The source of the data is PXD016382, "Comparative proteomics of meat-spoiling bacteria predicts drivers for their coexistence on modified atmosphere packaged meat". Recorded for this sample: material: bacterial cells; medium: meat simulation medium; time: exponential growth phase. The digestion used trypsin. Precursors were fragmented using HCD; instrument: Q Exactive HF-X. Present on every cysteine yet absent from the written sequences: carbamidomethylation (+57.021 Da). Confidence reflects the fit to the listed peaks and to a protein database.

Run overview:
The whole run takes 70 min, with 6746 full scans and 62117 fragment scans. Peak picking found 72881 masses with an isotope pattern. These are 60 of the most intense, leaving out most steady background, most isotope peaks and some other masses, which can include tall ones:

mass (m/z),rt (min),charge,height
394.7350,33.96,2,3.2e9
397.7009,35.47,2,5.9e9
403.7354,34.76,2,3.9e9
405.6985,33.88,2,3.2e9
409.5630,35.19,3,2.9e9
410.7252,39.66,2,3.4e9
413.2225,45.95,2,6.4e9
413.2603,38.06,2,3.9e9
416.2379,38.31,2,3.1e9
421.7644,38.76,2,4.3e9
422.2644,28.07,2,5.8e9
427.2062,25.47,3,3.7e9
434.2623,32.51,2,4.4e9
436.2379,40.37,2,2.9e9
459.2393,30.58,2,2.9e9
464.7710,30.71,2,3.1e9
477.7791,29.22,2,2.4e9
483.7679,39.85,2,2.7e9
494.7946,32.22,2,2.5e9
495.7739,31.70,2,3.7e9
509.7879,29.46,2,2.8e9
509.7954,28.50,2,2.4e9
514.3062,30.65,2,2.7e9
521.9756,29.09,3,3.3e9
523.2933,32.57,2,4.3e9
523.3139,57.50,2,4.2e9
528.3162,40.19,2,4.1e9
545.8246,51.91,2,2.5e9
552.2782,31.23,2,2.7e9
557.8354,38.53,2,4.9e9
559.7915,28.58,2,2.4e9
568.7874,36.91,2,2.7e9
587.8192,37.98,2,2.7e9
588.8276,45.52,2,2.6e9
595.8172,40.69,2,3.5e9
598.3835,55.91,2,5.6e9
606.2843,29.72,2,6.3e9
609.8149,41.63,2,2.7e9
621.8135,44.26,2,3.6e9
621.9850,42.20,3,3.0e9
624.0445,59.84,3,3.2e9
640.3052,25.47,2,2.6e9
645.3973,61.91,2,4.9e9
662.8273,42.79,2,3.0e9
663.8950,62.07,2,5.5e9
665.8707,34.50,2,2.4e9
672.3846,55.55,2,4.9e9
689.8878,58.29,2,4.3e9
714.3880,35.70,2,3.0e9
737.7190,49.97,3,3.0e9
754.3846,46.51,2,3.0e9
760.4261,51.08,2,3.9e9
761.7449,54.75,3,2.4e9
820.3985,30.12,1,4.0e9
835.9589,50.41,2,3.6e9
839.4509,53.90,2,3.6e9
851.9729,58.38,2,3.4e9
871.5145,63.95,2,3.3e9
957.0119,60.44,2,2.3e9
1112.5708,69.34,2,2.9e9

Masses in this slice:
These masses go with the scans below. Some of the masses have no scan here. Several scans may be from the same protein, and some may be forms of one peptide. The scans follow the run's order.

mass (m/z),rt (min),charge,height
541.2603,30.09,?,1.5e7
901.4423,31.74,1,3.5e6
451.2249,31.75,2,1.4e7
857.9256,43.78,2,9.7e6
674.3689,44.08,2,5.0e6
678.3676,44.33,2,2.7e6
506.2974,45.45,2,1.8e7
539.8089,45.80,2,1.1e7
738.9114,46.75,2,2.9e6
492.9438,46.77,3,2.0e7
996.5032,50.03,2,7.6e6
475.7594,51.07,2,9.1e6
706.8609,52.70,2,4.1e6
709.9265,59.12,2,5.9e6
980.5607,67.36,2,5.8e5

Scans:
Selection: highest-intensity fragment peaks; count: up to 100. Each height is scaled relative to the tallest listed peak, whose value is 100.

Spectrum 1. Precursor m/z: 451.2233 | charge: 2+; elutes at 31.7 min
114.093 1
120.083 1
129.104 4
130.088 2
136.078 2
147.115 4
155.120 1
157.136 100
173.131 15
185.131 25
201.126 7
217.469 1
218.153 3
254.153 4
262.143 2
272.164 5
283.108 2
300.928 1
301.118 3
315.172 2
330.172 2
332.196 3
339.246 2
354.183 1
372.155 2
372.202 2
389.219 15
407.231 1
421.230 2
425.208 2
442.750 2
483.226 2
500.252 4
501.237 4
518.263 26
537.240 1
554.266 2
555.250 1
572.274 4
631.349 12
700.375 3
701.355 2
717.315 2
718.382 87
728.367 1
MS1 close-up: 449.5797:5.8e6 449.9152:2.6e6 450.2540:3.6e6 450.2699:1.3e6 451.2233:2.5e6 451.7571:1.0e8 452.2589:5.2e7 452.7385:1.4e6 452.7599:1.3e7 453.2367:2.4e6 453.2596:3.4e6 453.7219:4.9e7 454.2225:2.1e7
Best candidate: AIEYYDK
Chance of being right: 95%
Protein: DUF218 domain-containing protein (CKN69_01790, A0A7Z8G569)
Labelled peaks: y(1)+ 147.12, y(2)+ 262.14, y(3)+ 425.21, y(5)+ 717.32, b(2)+ 185.13, y(1)-H2O+ 129.10, y(1)-NH3+ 130.09, a(2)+ 157.14, immonium Y 136.08

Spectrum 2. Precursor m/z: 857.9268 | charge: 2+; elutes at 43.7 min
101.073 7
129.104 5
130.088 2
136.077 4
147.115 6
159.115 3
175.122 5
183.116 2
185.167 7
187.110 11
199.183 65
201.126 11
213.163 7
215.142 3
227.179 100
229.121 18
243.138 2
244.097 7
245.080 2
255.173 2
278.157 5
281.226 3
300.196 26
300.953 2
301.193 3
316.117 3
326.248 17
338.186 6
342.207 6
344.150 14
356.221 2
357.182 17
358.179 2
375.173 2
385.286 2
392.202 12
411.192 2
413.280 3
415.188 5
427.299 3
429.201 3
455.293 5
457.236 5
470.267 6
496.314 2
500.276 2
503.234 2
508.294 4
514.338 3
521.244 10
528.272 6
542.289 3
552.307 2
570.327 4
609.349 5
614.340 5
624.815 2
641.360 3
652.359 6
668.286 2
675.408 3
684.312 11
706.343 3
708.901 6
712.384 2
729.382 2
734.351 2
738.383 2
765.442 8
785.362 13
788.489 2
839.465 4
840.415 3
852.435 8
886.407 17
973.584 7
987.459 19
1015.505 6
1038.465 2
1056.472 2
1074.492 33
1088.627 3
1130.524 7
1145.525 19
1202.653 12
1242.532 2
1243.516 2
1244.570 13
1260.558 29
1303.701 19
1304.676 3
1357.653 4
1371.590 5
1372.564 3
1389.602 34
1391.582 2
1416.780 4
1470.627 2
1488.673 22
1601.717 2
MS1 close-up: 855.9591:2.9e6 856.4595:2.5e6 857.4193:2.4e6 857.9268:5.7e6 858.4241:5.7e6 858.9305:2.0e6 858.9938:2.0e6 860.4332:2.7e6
Best candidate: ILVEDASTTTYENMK
Chance of being right: 99%
Protein: DUF218 domain-containing protein (CKN69_01790, A0A7Z8G569)
Labelled peaks: y(1)+ 147.12, y(2)+ 278.16, y(3)+ 392.20, y(4)+ 521.24, y(5)+ 684.31, y(6)+ 785.36, y(7)+ 886.41, y(8)+ 987.46, y(9)+ 1074.49, y(10)+ 1145.53, y(11)+ 1260.56, y(12)+ 1389.60, y(13)+ 1488.67, b(2)+ 227.18, b(3)+ 326.25, b(4)+ 455.29, b(5)+ 570.33, b(6)+ 641.36, y(1)-H2O+ 129.10, y(1)-NH3+ 130.09, y(3)-NH3+ 375.17, y(4)-H2O+ 503.23, y(9)-H2O+ 1056.47, y(12)-H2O+ 1371.59, y(12)-NH3+ 1372.56, b(5)-H2O+ 552.31, a(2)+ 199.18, a(4)+ 427.30, int. LV-CO 185.17, int. VE-CO 201.13, int. LV 213.16, int. VE 229.12, int. EN 244.10, int. ED 245.08, int. EDA 316.12, int. LVE 342.21, int. VED 344.15, int. VEDA 415.19, int. LVED 457.24, immonium Y 136.08

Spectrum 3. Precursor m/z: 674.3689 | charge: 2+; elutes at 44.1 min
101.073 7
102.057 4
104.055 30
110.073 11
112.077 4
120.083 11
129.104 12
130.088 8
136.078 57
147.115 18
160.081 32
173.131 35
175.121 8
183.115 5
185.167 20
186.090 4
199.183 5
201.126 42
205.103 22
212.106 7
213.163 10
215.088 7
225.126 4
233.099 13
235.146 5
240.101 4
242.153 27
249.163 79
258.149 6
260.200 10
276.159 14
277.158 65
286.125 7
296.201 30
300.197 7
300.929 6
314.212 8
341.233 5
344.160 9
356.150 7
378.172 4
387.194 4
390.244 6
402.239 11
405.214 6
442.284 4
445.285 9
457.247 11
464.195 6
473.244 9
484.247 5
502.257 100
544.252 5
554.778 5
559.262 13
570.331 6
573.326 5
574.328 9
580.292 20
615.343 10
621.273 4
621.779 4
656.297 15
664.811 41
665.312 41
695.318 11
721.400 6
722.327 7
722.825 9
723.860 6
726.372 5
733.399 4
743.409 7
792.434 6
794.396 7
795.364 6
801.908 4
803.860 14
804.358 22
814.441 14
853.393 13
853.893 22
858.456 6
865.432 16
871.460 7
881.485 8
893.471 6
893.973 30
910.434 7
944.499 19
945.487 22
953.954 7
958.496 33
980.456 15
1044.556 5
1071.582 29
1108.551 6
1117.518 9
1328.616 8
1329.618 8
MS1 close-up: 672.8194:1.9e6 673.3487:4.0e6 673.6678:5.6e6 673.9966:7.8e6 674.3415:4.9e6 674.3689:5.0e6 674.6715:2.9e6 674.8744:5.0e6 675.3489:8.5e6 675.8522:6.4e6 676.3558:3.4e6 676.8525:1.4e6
Best candidate: YLLSQQIPEEK
Chance of being right: 99%
Protein: DUF218 domain-containing protein (CKN69_01790, A0A7Z8G569)
Labelled peaks: y(1)+ 147.12, y(2)+ 276.16, y(4)+ 502.26, y(5)+ 615.34, y(6)+ 743.41, y(7)+ 871.46, y(8)+ 958.50, y(9)+ 1071.58, b(2)+ 277.16, b(3)+ 390.24, b(6)+ 733.40, y(1)-H2O+ 129.10, y(1)-NH3+ 130.09, y(2)-H2O+ 258.15, y(3)-H2O+ 387.19, y(4)-H2O+ 484.25, y(6)-NH3+ 726.37, a(2)+ 249.16, int. LLS-H2O 296.20, int. LLS 314.21, int. SQQ 344.16, int. PEE 356.15, int. LSQQ 457.25, immonium Q 101.07, immonium E 102.06, immonium Y 136.08
Likely also present: MTALRPPTNDEAFEGQIK, 3+, precursor 673.35. Ions: b(2)+ 233.10, y(2)+ 260.20, y(4)+ 445.29, b(5)+ 573.33, y(5)+ 574.33, y(6)+ 721.40, y(7)+ 792.43

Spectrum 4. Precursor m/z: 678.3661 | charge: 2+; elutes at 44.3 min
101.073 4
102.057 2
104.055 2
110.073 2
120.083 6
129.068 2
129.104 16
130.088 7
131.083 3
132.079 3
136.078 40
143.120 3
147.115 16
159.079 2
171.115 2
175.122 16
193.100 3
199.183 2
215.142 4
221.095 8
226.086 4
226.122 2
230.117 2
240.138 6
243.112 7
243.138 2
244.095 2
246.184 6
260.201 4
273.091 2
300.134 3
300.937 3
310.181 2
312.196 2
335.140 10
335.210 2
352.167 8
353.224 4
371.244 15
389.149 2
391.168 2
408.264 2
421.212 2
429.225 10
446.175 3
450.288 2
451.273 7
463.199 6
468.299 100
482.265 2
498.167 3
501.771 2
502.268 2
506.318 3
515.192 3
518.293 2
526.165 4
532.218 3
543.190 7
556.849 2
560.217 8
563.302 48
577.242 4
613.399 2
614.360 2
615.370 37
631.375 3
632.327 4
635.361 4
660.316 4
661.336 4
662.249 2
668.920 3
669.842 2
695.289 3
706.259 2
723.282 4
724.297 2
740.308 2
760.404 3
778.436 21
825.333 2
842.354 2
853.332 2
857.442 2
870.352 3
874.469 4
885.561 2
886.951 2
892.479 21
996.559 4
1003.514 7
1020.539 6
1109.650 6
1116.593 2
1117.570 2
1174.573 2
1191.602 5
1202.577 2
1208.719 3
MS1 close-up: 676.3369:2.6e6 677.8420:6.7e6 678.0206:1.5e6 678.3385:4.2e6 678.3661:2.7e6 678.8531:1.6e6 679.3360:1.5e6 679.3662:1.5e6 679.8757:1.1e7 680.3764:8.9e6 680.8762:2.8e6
Best candidate: none found

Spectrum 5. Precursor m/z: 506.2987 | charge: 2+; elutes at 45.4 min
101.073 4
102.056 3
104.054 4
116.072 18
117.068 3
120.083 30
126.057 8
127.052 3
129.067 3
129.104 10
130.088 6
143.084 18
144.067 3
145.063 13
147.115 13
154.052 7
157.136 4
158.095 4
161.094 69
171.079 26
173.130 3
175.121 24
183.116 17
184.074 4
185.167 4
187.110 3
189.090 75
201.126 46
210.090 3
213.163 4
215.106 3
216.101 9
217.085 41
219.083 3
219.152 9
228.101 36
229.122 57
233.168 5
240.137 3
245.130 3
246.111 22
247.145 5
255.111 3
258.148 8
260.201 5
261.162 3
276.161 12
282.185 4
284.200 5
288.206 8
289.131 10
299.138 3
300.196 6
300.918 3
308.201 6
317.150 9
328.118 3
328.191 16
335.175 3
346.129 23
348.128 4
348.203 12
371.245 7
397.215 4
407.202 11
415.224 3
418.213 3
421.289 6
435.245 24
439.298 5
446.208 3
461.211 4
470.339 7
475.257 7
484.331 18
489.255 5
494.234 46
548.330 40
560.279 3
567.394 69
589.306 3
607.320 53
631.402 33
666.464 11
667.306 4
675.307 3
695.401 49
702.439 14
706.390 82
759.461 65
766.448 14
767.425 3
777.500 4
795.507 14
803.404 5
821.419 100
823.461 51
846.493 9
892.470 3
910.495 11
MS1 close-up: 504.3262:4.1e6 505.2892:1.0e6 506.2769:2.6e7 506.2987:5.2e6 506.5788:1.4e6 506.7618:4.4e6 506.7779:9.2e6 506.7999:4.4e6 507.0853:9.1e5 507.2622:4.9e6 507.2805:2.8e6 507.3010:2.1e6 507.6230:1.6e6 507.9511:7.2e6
Best candidate: SEEVPPLLK
Chance of being right: 99%
Protein: DUF218 domain-containing protein (CKN69_01790, A0A7Z8G569)
Labelled peaks: y(1)+ 147.12, y(2)+ 260.20, y(4)+ 470.34, y(5)+ 567.39, y(5)++ 284.20, y(6)+ 666.46, y(7)+ 795.51, b(2)+ 217.09, b(3)+ 346.13, y(1)-H2O+ 129.10, y(1)-NH3+ 130.09, y(7)-H2O+ 777.50, b(3)-H2O+ 328.12, a(2)+ 189.09, immonium E 102.06
Likely also present: TSGAFIM(ox)LR, 2+, precursor 506.28. Ions: y(1)+ 175.12, b(3)+ 246.11, y(2)+ 288.21, b(4)+ 317.15, y(3)+ 435.25, y(4)+ 548.33, y(5)+ 695.40, y(7)+ 823.46, y(8)+ 910.50

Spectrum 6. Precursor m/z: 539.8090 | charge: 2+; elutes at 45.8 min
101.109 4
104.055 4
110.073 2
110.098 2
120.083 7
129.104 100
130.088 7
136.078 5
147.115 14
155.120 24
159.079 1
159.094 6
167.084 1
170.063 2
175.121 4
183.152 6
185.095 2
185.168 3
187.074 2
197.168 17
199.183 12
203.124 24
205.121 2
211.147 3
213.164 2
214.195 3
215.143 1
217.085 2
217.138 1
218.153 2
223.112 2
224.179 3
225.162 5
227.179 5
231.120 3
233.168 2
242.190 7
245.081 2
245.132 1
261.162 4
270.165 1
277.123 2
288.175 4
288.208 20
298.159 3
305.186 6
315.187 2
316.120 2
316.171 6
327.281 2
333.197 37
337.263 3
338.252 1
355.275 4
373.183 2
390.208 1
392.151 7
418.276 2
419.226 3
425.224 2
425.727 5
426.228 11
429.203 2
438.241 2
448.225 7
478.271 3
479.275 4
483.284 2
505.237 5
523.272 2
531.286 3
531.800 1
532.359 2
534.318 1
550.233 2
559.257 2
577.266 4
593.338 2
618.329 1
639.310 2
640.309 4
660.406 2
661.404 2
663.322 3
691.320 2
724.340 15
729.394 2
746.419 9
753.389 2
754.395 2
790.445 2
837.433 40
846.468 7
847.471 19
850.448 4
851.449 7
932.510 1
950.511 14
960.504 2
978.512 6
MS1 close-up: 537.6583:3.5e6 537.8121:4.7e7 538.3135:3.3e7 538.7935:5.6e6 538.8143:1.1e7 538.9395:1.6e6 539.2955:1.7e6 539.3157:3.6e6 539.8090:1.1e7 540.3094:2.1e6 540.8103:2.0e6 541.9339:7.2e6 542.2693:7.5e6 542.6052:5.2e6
Best candidate: KIIFEDWK
Chance of being right: 99%
Protein: DUF218 domain-containing protein (CKN69_01790, A0A7Z8G569)
Labelled peaks: y(1)+ 147.12, y(2)+ 333.20, y(3)+ 448.23, y(4)+ 577.27, y(5)+ 724.34, y(6)+ 837.43, y(7)+ 950.51, b(2)+ 242.19, b(3)+ 355.28, b(6)+ 746.42, y(1)-H2O+ 129.10, y(1)-NH3+ 130.09, y(2)-H2O+ 315.19, y(2)-NH3+ 316.17, y(4)-H2O+ 559.26, b(2)-H2O+ 224.18, b(2)-NH3+ 225.16, b(3)-H2O+ 337.26, b(3)-NH3+ 338.25, b(6)-NH3+ 729.39, a(1)+ 101.11, a(2)+ 214.20, a(3)+ 327.28, int. IFE 390.21, int. FED 392.15, int. IFED 505.24, immonium F 120.08, immonium W 159.09

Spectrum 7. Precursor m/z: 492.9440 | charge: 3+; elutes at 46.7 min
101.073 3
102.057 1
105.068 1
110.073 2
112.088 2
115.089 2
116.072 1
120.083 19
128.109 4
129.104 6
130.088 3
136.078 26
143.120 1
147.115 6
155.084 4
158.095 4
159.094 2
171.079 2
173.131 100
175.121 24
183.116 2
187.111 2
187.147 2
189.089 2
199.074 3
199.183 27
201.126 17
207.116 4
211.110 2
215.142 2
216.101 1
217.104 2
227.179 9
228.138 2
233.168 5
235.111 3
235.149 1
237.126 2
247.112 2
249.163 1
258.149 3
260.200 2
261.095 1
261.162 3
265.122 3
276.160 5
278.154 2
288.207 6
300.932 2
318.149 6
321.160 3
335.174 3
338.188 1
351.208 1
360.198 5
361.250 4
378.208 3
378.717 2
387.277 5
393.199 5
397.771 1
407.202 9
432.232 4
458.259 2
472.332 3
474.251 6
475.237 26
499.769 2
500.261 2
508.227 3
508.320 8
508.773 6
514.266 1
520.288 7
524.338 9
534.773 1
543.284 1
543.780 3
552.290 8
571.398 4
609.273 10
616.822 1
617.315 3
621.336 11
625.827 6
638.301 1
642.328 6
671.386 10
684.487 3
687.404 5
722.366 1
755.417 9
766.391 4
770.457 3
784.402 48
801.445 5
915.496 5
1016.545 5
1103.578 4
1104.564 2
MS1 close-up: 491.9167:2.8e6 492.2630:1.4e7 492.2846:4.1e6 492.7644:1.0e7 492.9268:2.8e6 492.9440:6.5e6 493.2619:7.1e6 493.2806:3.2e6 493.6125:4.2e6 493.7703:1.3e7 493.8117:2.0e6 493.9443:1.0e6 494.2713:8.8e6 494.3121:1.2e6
Best candidate: ILFSTNNYHVLR
Chance of being right: 99%
Protein: DUF218 domain-containing protein (CKN69_01790, A0A7Z8G569)
Labelled peaks: y(1)+ 175.12, y(2)+ 288.21, y(3)+ 387.28, y(4)+ 524.34, y(5)+ 687.40, y(6)+ 801.45, y(7)+ 915.50, y(8)+ 1016.55, y(8)++ 508.77, y(9)+ 1103.58, y(9)++ 552.29, y(10)++ 625.83, b(2)+ 227.18, y(1)-NH3+ 158.10, y(8)-H2O++ 499.77, y(8)-NH3++ 500.26, y(9)-H2O++ 543.28, y(9)-NH3++ 543.78, y(10)-H2O++ 616.82, y(10)-NH3++ 617.32, a(2)+ 199.18, immonium H 110.07, immonium R-NH3 112.09, immonium F 120.08, immonium Y 136.08
Likely also present: GADRIELITDSMR, 3+, precursor 492.93. Ions: y(3)+ 393.20, y(4)+ 508.23, y(5)+ 609.27, b(6)+ 642.33, y(6)+ 722.37, b(7)+ 755.42

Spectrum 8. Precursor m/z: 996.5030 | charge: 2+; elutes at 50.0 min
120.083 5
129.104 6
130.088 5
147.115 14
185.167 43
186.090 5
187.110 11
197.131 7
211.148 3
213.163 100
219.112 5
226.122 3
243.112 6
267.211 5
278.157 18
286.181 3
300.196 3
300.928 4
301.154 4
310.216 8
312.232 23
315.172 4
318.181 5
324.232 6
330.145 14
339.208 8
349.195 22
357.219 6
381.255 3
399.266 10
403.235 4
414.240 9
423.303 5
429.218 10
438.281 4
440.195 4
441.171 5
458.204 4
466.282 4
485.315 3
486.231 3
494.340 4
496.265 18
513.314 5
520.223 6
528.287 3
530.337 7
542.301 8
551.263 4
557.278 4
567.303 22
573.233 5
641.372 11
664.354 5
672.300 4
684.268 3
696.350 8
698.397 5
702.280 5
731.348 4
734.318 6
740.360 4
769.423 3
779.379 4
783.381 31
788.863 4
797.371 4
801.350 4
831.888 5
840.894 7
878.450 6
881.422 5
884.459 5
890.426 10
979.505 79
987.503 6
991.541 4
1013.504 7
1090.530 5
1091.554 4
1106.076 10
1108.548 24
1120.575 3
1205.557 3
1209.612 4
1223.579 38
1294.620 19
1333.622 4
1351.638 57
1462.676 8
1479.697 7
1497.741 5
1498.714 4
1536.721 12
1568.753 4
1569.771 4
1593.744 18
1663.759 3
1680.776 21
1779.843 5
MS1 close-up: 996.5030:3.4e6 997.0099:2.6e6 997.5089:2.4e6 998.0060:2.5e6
Best candidate: IVVSGGQGADEPVSEAFAMK
Chance of being right: 99%
Protein: DUF218 domain-containing protein (CKN69_01790, A0A7Z8G569)
Labelled peaks: y(1)+ 147.12, y(2)+ 278.16, y(3)+ 349.20, y(4)+ 496.27, y(5)+ 567.30, y(6)+ 696.35, y(7)+ 783.38, y(9)+ 979.51, y(10)+ 1108.55, y(11)+ 1223.58, y(12)+ 1294.62, y(13)+ 1351.64, y(14)+ 1479.70, y(14)++ 740.36, y(15)+ 1536.72, y(16)+ 1593.74, y(16)++ 797.37, y(17)+ 1680.78, y(17)++ 840.89, y(18)+ 1779.84, y(18)++ 890.43, b(2)+ 213.16, b(3)+ 312.23, b(4)+ 399.27, b(6)+ 513.31, b(7)+ 641.37, b(8)+ 698.40, b(10)+ 884.46, b(11)+ 1013.50, y(1)-H2O+ 129.10, y(1)-NH3+ 130.09, y(10)-H2O+ 1090.53, y(11)-H2O+ 1205.56, y(13)-H2O+ 1333.62, y(14)-NH3+ 1462.68, y(14)-H2O++ 731.35, y(16)-NH3++ 788.86, y(17)-NH3+ 1663.76, y(17)-H2O++ 831.89, y(18)-H2O++ 881.42, b(4)-H2O+ 381.26, b(5)-H2O+ 438.28, a(2)+ 185.17, a(6)+ 485.32, precursor-H2O++ 987.50, int. GQ 186.09, int. VS 187.11, int. PV 197.13, int. GGQ 243.11, int. VVS 286.18, int. VSGG 301.15, int. SGGQ 330.15, immonium F 120.08

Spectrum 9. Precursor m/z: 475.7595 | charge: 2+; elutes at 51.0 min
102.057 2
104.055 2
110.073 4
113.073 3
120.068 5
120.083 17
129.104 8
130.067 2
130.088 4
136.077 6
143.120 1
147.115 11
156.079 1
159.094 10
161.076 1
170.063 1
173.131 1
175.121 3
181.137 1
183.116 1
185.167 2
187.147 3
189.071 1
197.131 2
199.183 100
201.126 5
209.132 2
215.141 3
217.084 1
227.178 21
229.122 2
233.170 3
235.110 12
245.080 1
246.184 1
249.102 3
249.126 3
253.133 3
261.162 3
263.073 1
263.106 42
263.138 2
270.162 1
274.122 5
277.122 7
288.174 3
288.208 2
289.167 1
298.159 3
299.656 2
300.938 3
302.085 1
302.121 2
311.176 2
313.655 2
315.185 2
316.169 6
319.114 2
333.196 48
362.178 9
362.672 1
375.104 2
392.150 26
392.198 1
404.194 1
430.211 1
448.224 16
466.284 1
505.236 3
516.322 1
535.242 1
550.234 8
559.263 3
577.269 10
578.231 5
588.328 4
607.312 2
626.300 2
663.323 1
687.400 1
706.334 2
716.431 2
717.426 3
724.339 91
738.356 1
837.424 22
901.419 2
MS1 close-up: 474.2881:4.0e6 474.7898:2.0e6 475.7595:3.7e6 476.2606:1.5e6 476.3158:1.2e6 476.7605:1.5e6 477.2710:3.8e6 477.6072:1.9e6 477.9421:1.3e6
Compared with scan 6, the neutral mass is about 128.10 Da lighter. Recurring here: scan 6's y(1)+, y(2)+, y(3)+, y(4)+, y(5)+ and y(6)+. Shifted by that mass: scan 6's b(3)+ to 227.18 (b(2)+ here).
Best candidate: IIFEDWK
Chance of being right: 99%
Protein: DUF218 domain-containing protein (CKN69_01790, A0A7Z8G569)
Labelled peaks: y(1)+ 147.12, y(2)+ 333.20, y(3)+ 448.22, y(4)+ 577.27, y(5)+ 724.34, y(5)++ 362.67, y(6)+ 837.42, b(2)+ 227.18, y(1)-H2O+ 129.10, y(1)-NH3+ 130.09, y(2)-H2O+ 315.19, y(2)-NH3+ 316.17, y(3)-H2O+ 430.21, y(4)-H2O+ 559.26, y(5)-H2O+ 706.33, a(2)+ 199.18, int. ED-CO 217.08, int. IF-CO 233.17, int. ED 245.08, int. FE-CO 249.13, int. IF 261.16, int. FE 277.12, int. FED 392.15, int. IFED 505.24, int. FEDW 578.23, immonium E 102.06, immonium F 120.08, immonium W 159.09

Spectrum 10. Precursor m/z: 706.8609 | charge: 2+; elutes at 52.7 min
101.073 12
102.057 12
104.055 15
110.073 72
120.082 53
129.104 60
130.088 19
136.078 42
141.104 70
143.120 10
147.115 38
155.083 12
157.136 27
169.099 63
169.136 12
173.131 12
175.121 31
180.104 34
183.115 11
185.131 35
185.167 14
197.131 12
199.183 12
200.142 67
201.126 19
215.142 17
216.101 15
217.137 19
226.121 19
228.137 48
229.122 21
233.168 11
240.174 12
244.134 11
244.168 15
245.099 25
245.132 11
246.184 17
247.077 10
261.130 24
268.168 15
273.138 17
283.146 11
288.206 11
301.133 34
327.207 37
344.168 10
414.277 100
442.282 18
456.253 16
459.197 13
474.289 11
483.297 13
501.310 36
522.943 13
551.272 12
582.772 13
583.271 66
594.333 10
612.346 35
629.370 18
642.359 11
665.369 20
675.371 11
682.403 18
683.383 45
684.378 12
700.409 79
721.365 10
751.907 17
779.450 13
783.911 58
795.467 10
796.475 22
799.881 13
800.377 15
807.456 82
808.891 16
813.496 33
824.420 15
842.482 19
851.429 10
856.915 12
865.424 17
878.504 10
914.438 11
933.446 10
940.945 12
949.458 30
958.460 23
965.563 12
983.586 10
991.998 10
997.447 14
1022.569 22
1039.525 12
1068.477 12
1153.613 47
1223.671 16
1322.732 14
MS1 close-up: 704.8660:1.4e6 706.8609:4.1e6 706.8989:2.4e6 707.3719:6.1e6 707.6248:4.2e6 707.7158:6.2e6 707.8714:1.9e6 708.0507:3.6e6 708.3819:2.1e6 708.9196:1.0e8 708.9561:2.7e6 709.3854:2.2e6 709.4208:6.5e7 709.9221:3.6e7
Best candidate: unidentified

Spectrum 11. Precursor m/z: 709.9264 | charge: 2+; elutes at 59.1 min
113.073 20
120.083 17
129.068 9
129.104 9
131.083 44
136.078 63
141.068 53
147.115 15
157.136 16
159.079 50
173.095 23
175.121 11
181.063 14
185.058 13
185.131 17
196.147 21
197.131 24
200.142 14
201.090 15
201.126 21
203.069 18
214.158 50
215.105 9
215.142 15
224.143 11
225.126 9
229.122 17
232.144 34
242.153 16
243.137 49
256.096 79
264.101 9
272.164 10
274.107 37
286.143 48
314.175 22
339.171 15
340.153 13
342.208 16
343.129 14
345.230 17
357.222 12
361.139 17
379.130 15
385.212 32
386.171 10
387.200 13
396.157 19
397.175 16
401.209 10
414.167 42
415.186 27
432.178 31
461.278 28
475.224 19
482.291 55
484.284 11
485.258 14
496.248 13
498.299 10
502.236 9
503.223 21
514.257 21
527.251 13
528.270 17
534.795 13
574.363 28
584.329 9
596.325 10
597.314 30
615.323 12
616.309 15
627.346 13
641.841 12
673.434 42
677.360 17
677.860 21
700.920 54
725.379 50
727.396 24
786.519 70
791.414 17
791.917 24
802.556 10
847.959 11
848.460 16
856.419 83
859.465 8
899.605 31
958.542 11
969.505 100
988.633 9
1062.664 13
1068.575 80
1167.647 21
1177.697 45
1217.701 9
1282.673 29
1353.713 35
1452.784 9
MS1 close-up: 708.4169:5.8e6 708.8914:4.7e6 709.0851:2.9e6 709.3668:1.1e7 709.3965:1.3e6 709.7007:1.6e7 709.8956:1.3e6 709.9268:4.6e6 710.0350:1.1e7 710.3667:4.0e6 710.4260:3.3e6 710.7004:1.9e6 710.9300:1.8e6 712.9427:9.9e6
Best candidate: QIDYIIVLGSGIK
Chance of being right: 99%
Protein: DUF218 domain-containing protein (CKN69_01790, A0A7Z8G569)
Labelled peaks: y(1)+ 147.12, y(5)+ 461.28, y(6)+ 574.36, y(7)+ 673.43, y(8)+ 786.52, y(9)+ 899.61, y(10)+ 1062.66, y(11)+ 1177.70, b(2)+ 242.15, y(1)-H2O+ 129.10, b(2)-H2O+ 224.14, b(2)-NH3+ 225.13, b(3)-H2O+ 339.17, b(3)-NH3+ 340.15, b(4)-H2O+ 502.24, b(4)-NH3+ 503.22, b(5)-H2O+ 615.32, b(5)-NH3+ 616.31, a(2)+ 214.16, precursor-H2O++ 700.92, immonium Y 136.08

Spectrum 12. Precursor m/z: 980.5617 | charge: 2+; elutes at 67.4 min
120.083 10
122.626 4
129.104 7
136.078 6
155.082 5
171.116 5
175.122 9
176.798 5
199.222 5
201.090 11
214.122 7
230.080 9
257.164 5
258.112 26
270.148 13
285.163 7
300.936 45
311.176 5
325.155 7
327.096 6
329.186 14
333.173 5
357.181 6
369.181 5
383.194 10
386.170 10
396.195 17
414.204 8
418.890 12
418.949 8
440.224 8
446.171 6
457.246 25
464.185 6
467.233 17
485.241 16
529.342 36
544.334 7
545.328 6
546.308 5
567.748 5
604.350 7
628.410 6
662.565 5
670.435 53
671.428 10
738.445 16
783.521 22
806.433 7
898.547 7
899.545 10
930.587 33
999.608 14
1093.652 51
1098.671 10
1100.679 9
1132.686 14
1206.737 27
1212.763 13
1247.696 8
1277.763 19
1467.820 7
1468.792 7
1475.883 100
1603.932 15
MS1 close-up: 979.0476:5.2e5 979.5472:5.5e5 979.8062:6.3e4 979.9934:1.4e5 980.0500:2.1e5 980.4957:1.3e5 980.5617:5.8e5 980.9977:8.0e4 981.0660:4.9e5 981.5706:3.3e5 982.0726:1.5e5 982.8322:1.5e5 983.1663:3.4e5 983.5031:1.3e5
Best candidate: AEGVGAPTALYFLPTALIR
Chance of being right: 99%
Protein: DUF218 domain-containing protein (CKN69_01790, A0A7Z8G569)
Labelled peaks: y(1)+ 175.12, y(6)+ 670.44, y(7)+ 783.52, y(8)+ 930.59, y(9)+ 1093.65, y(10)+ 1206.74, y(11)+ 1277.76, y(13)+ 1475.88, y(13)++ 738.45, y(15)+ 1603.93, b(2)+ 201.09, b(3)+ 258.11, b(4)+ 357.18, b(5)+ 414.20, b(6)+ 485.24, b(5)-H2O+ 396.20, b(6)-H2O+ 467.23, a(4)+ 329.19, a(6)+ 457.25, int. GVG 214.12, int. APT 270.15, immonium F 120.08, immonium Y 136.08

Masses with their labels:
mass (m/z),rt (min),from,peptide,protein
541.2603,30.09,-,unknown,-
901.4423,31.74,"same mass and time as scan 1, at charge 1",AIEYYDK,DUF218 domain-containing protein (A0A7Z8G569)
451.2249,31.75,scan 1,AIEYYDK,DUF218 domain-containing protein (A0A7Z8G569)
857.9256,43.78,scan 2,ILVEDASTTTYENMK,DUF218 domain-containing protein (A0A7Z8G569)
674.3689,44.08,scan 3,YLLSQQIPEEK,DUF218 domain-containing protein (A0A7Z8G569)
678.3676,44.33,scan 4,unknown,-
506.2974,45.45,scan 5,SEEVPPLLK,DUF218 domain-containing protein (A0A7Z8G569)
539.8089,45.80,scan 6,KIIFEDWK,DUF218 domain-containing protein (A0A7Z8G569)
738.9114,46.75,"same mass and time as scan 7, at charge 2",ILFSTNNYHVLR,DUF218 domain-containing protein (A0A7Z8G569)
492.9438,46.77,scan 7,ILFSTNNYHVLR,DUF218 domain-containing protein (A0A7Z8G569)
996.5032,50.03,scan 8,IVVSGGQGADEPVSEAFAMK,DUF218 domain-containing protein (A0A7Z8G569)
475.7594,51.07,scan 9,IIFEDWK,DUF218 domain-containing protein (A0A7Z8G569)
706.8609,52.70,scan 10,unknown,-
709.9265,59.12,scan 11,QIDYIIVLGSGIK,DUF218 domain-containing protein (A0A7Z8G569)
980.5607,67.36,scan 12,AEGVGAPTALYFLPTALIR,DUF218 domain-containing protein (A0A7Z8G569)

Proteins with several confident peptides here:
- Scans 1, 2, 3, 5, 6, 7, 8, 9, 11 and 12: 10 peptides of DUF218 domain-containing protein (CKN69_01790, A0A7Z8G569). These scans cover residues 165-186, 192-198, 204-223, 225-250, 254-261, 269-280 and 292-310 of its 341 residues.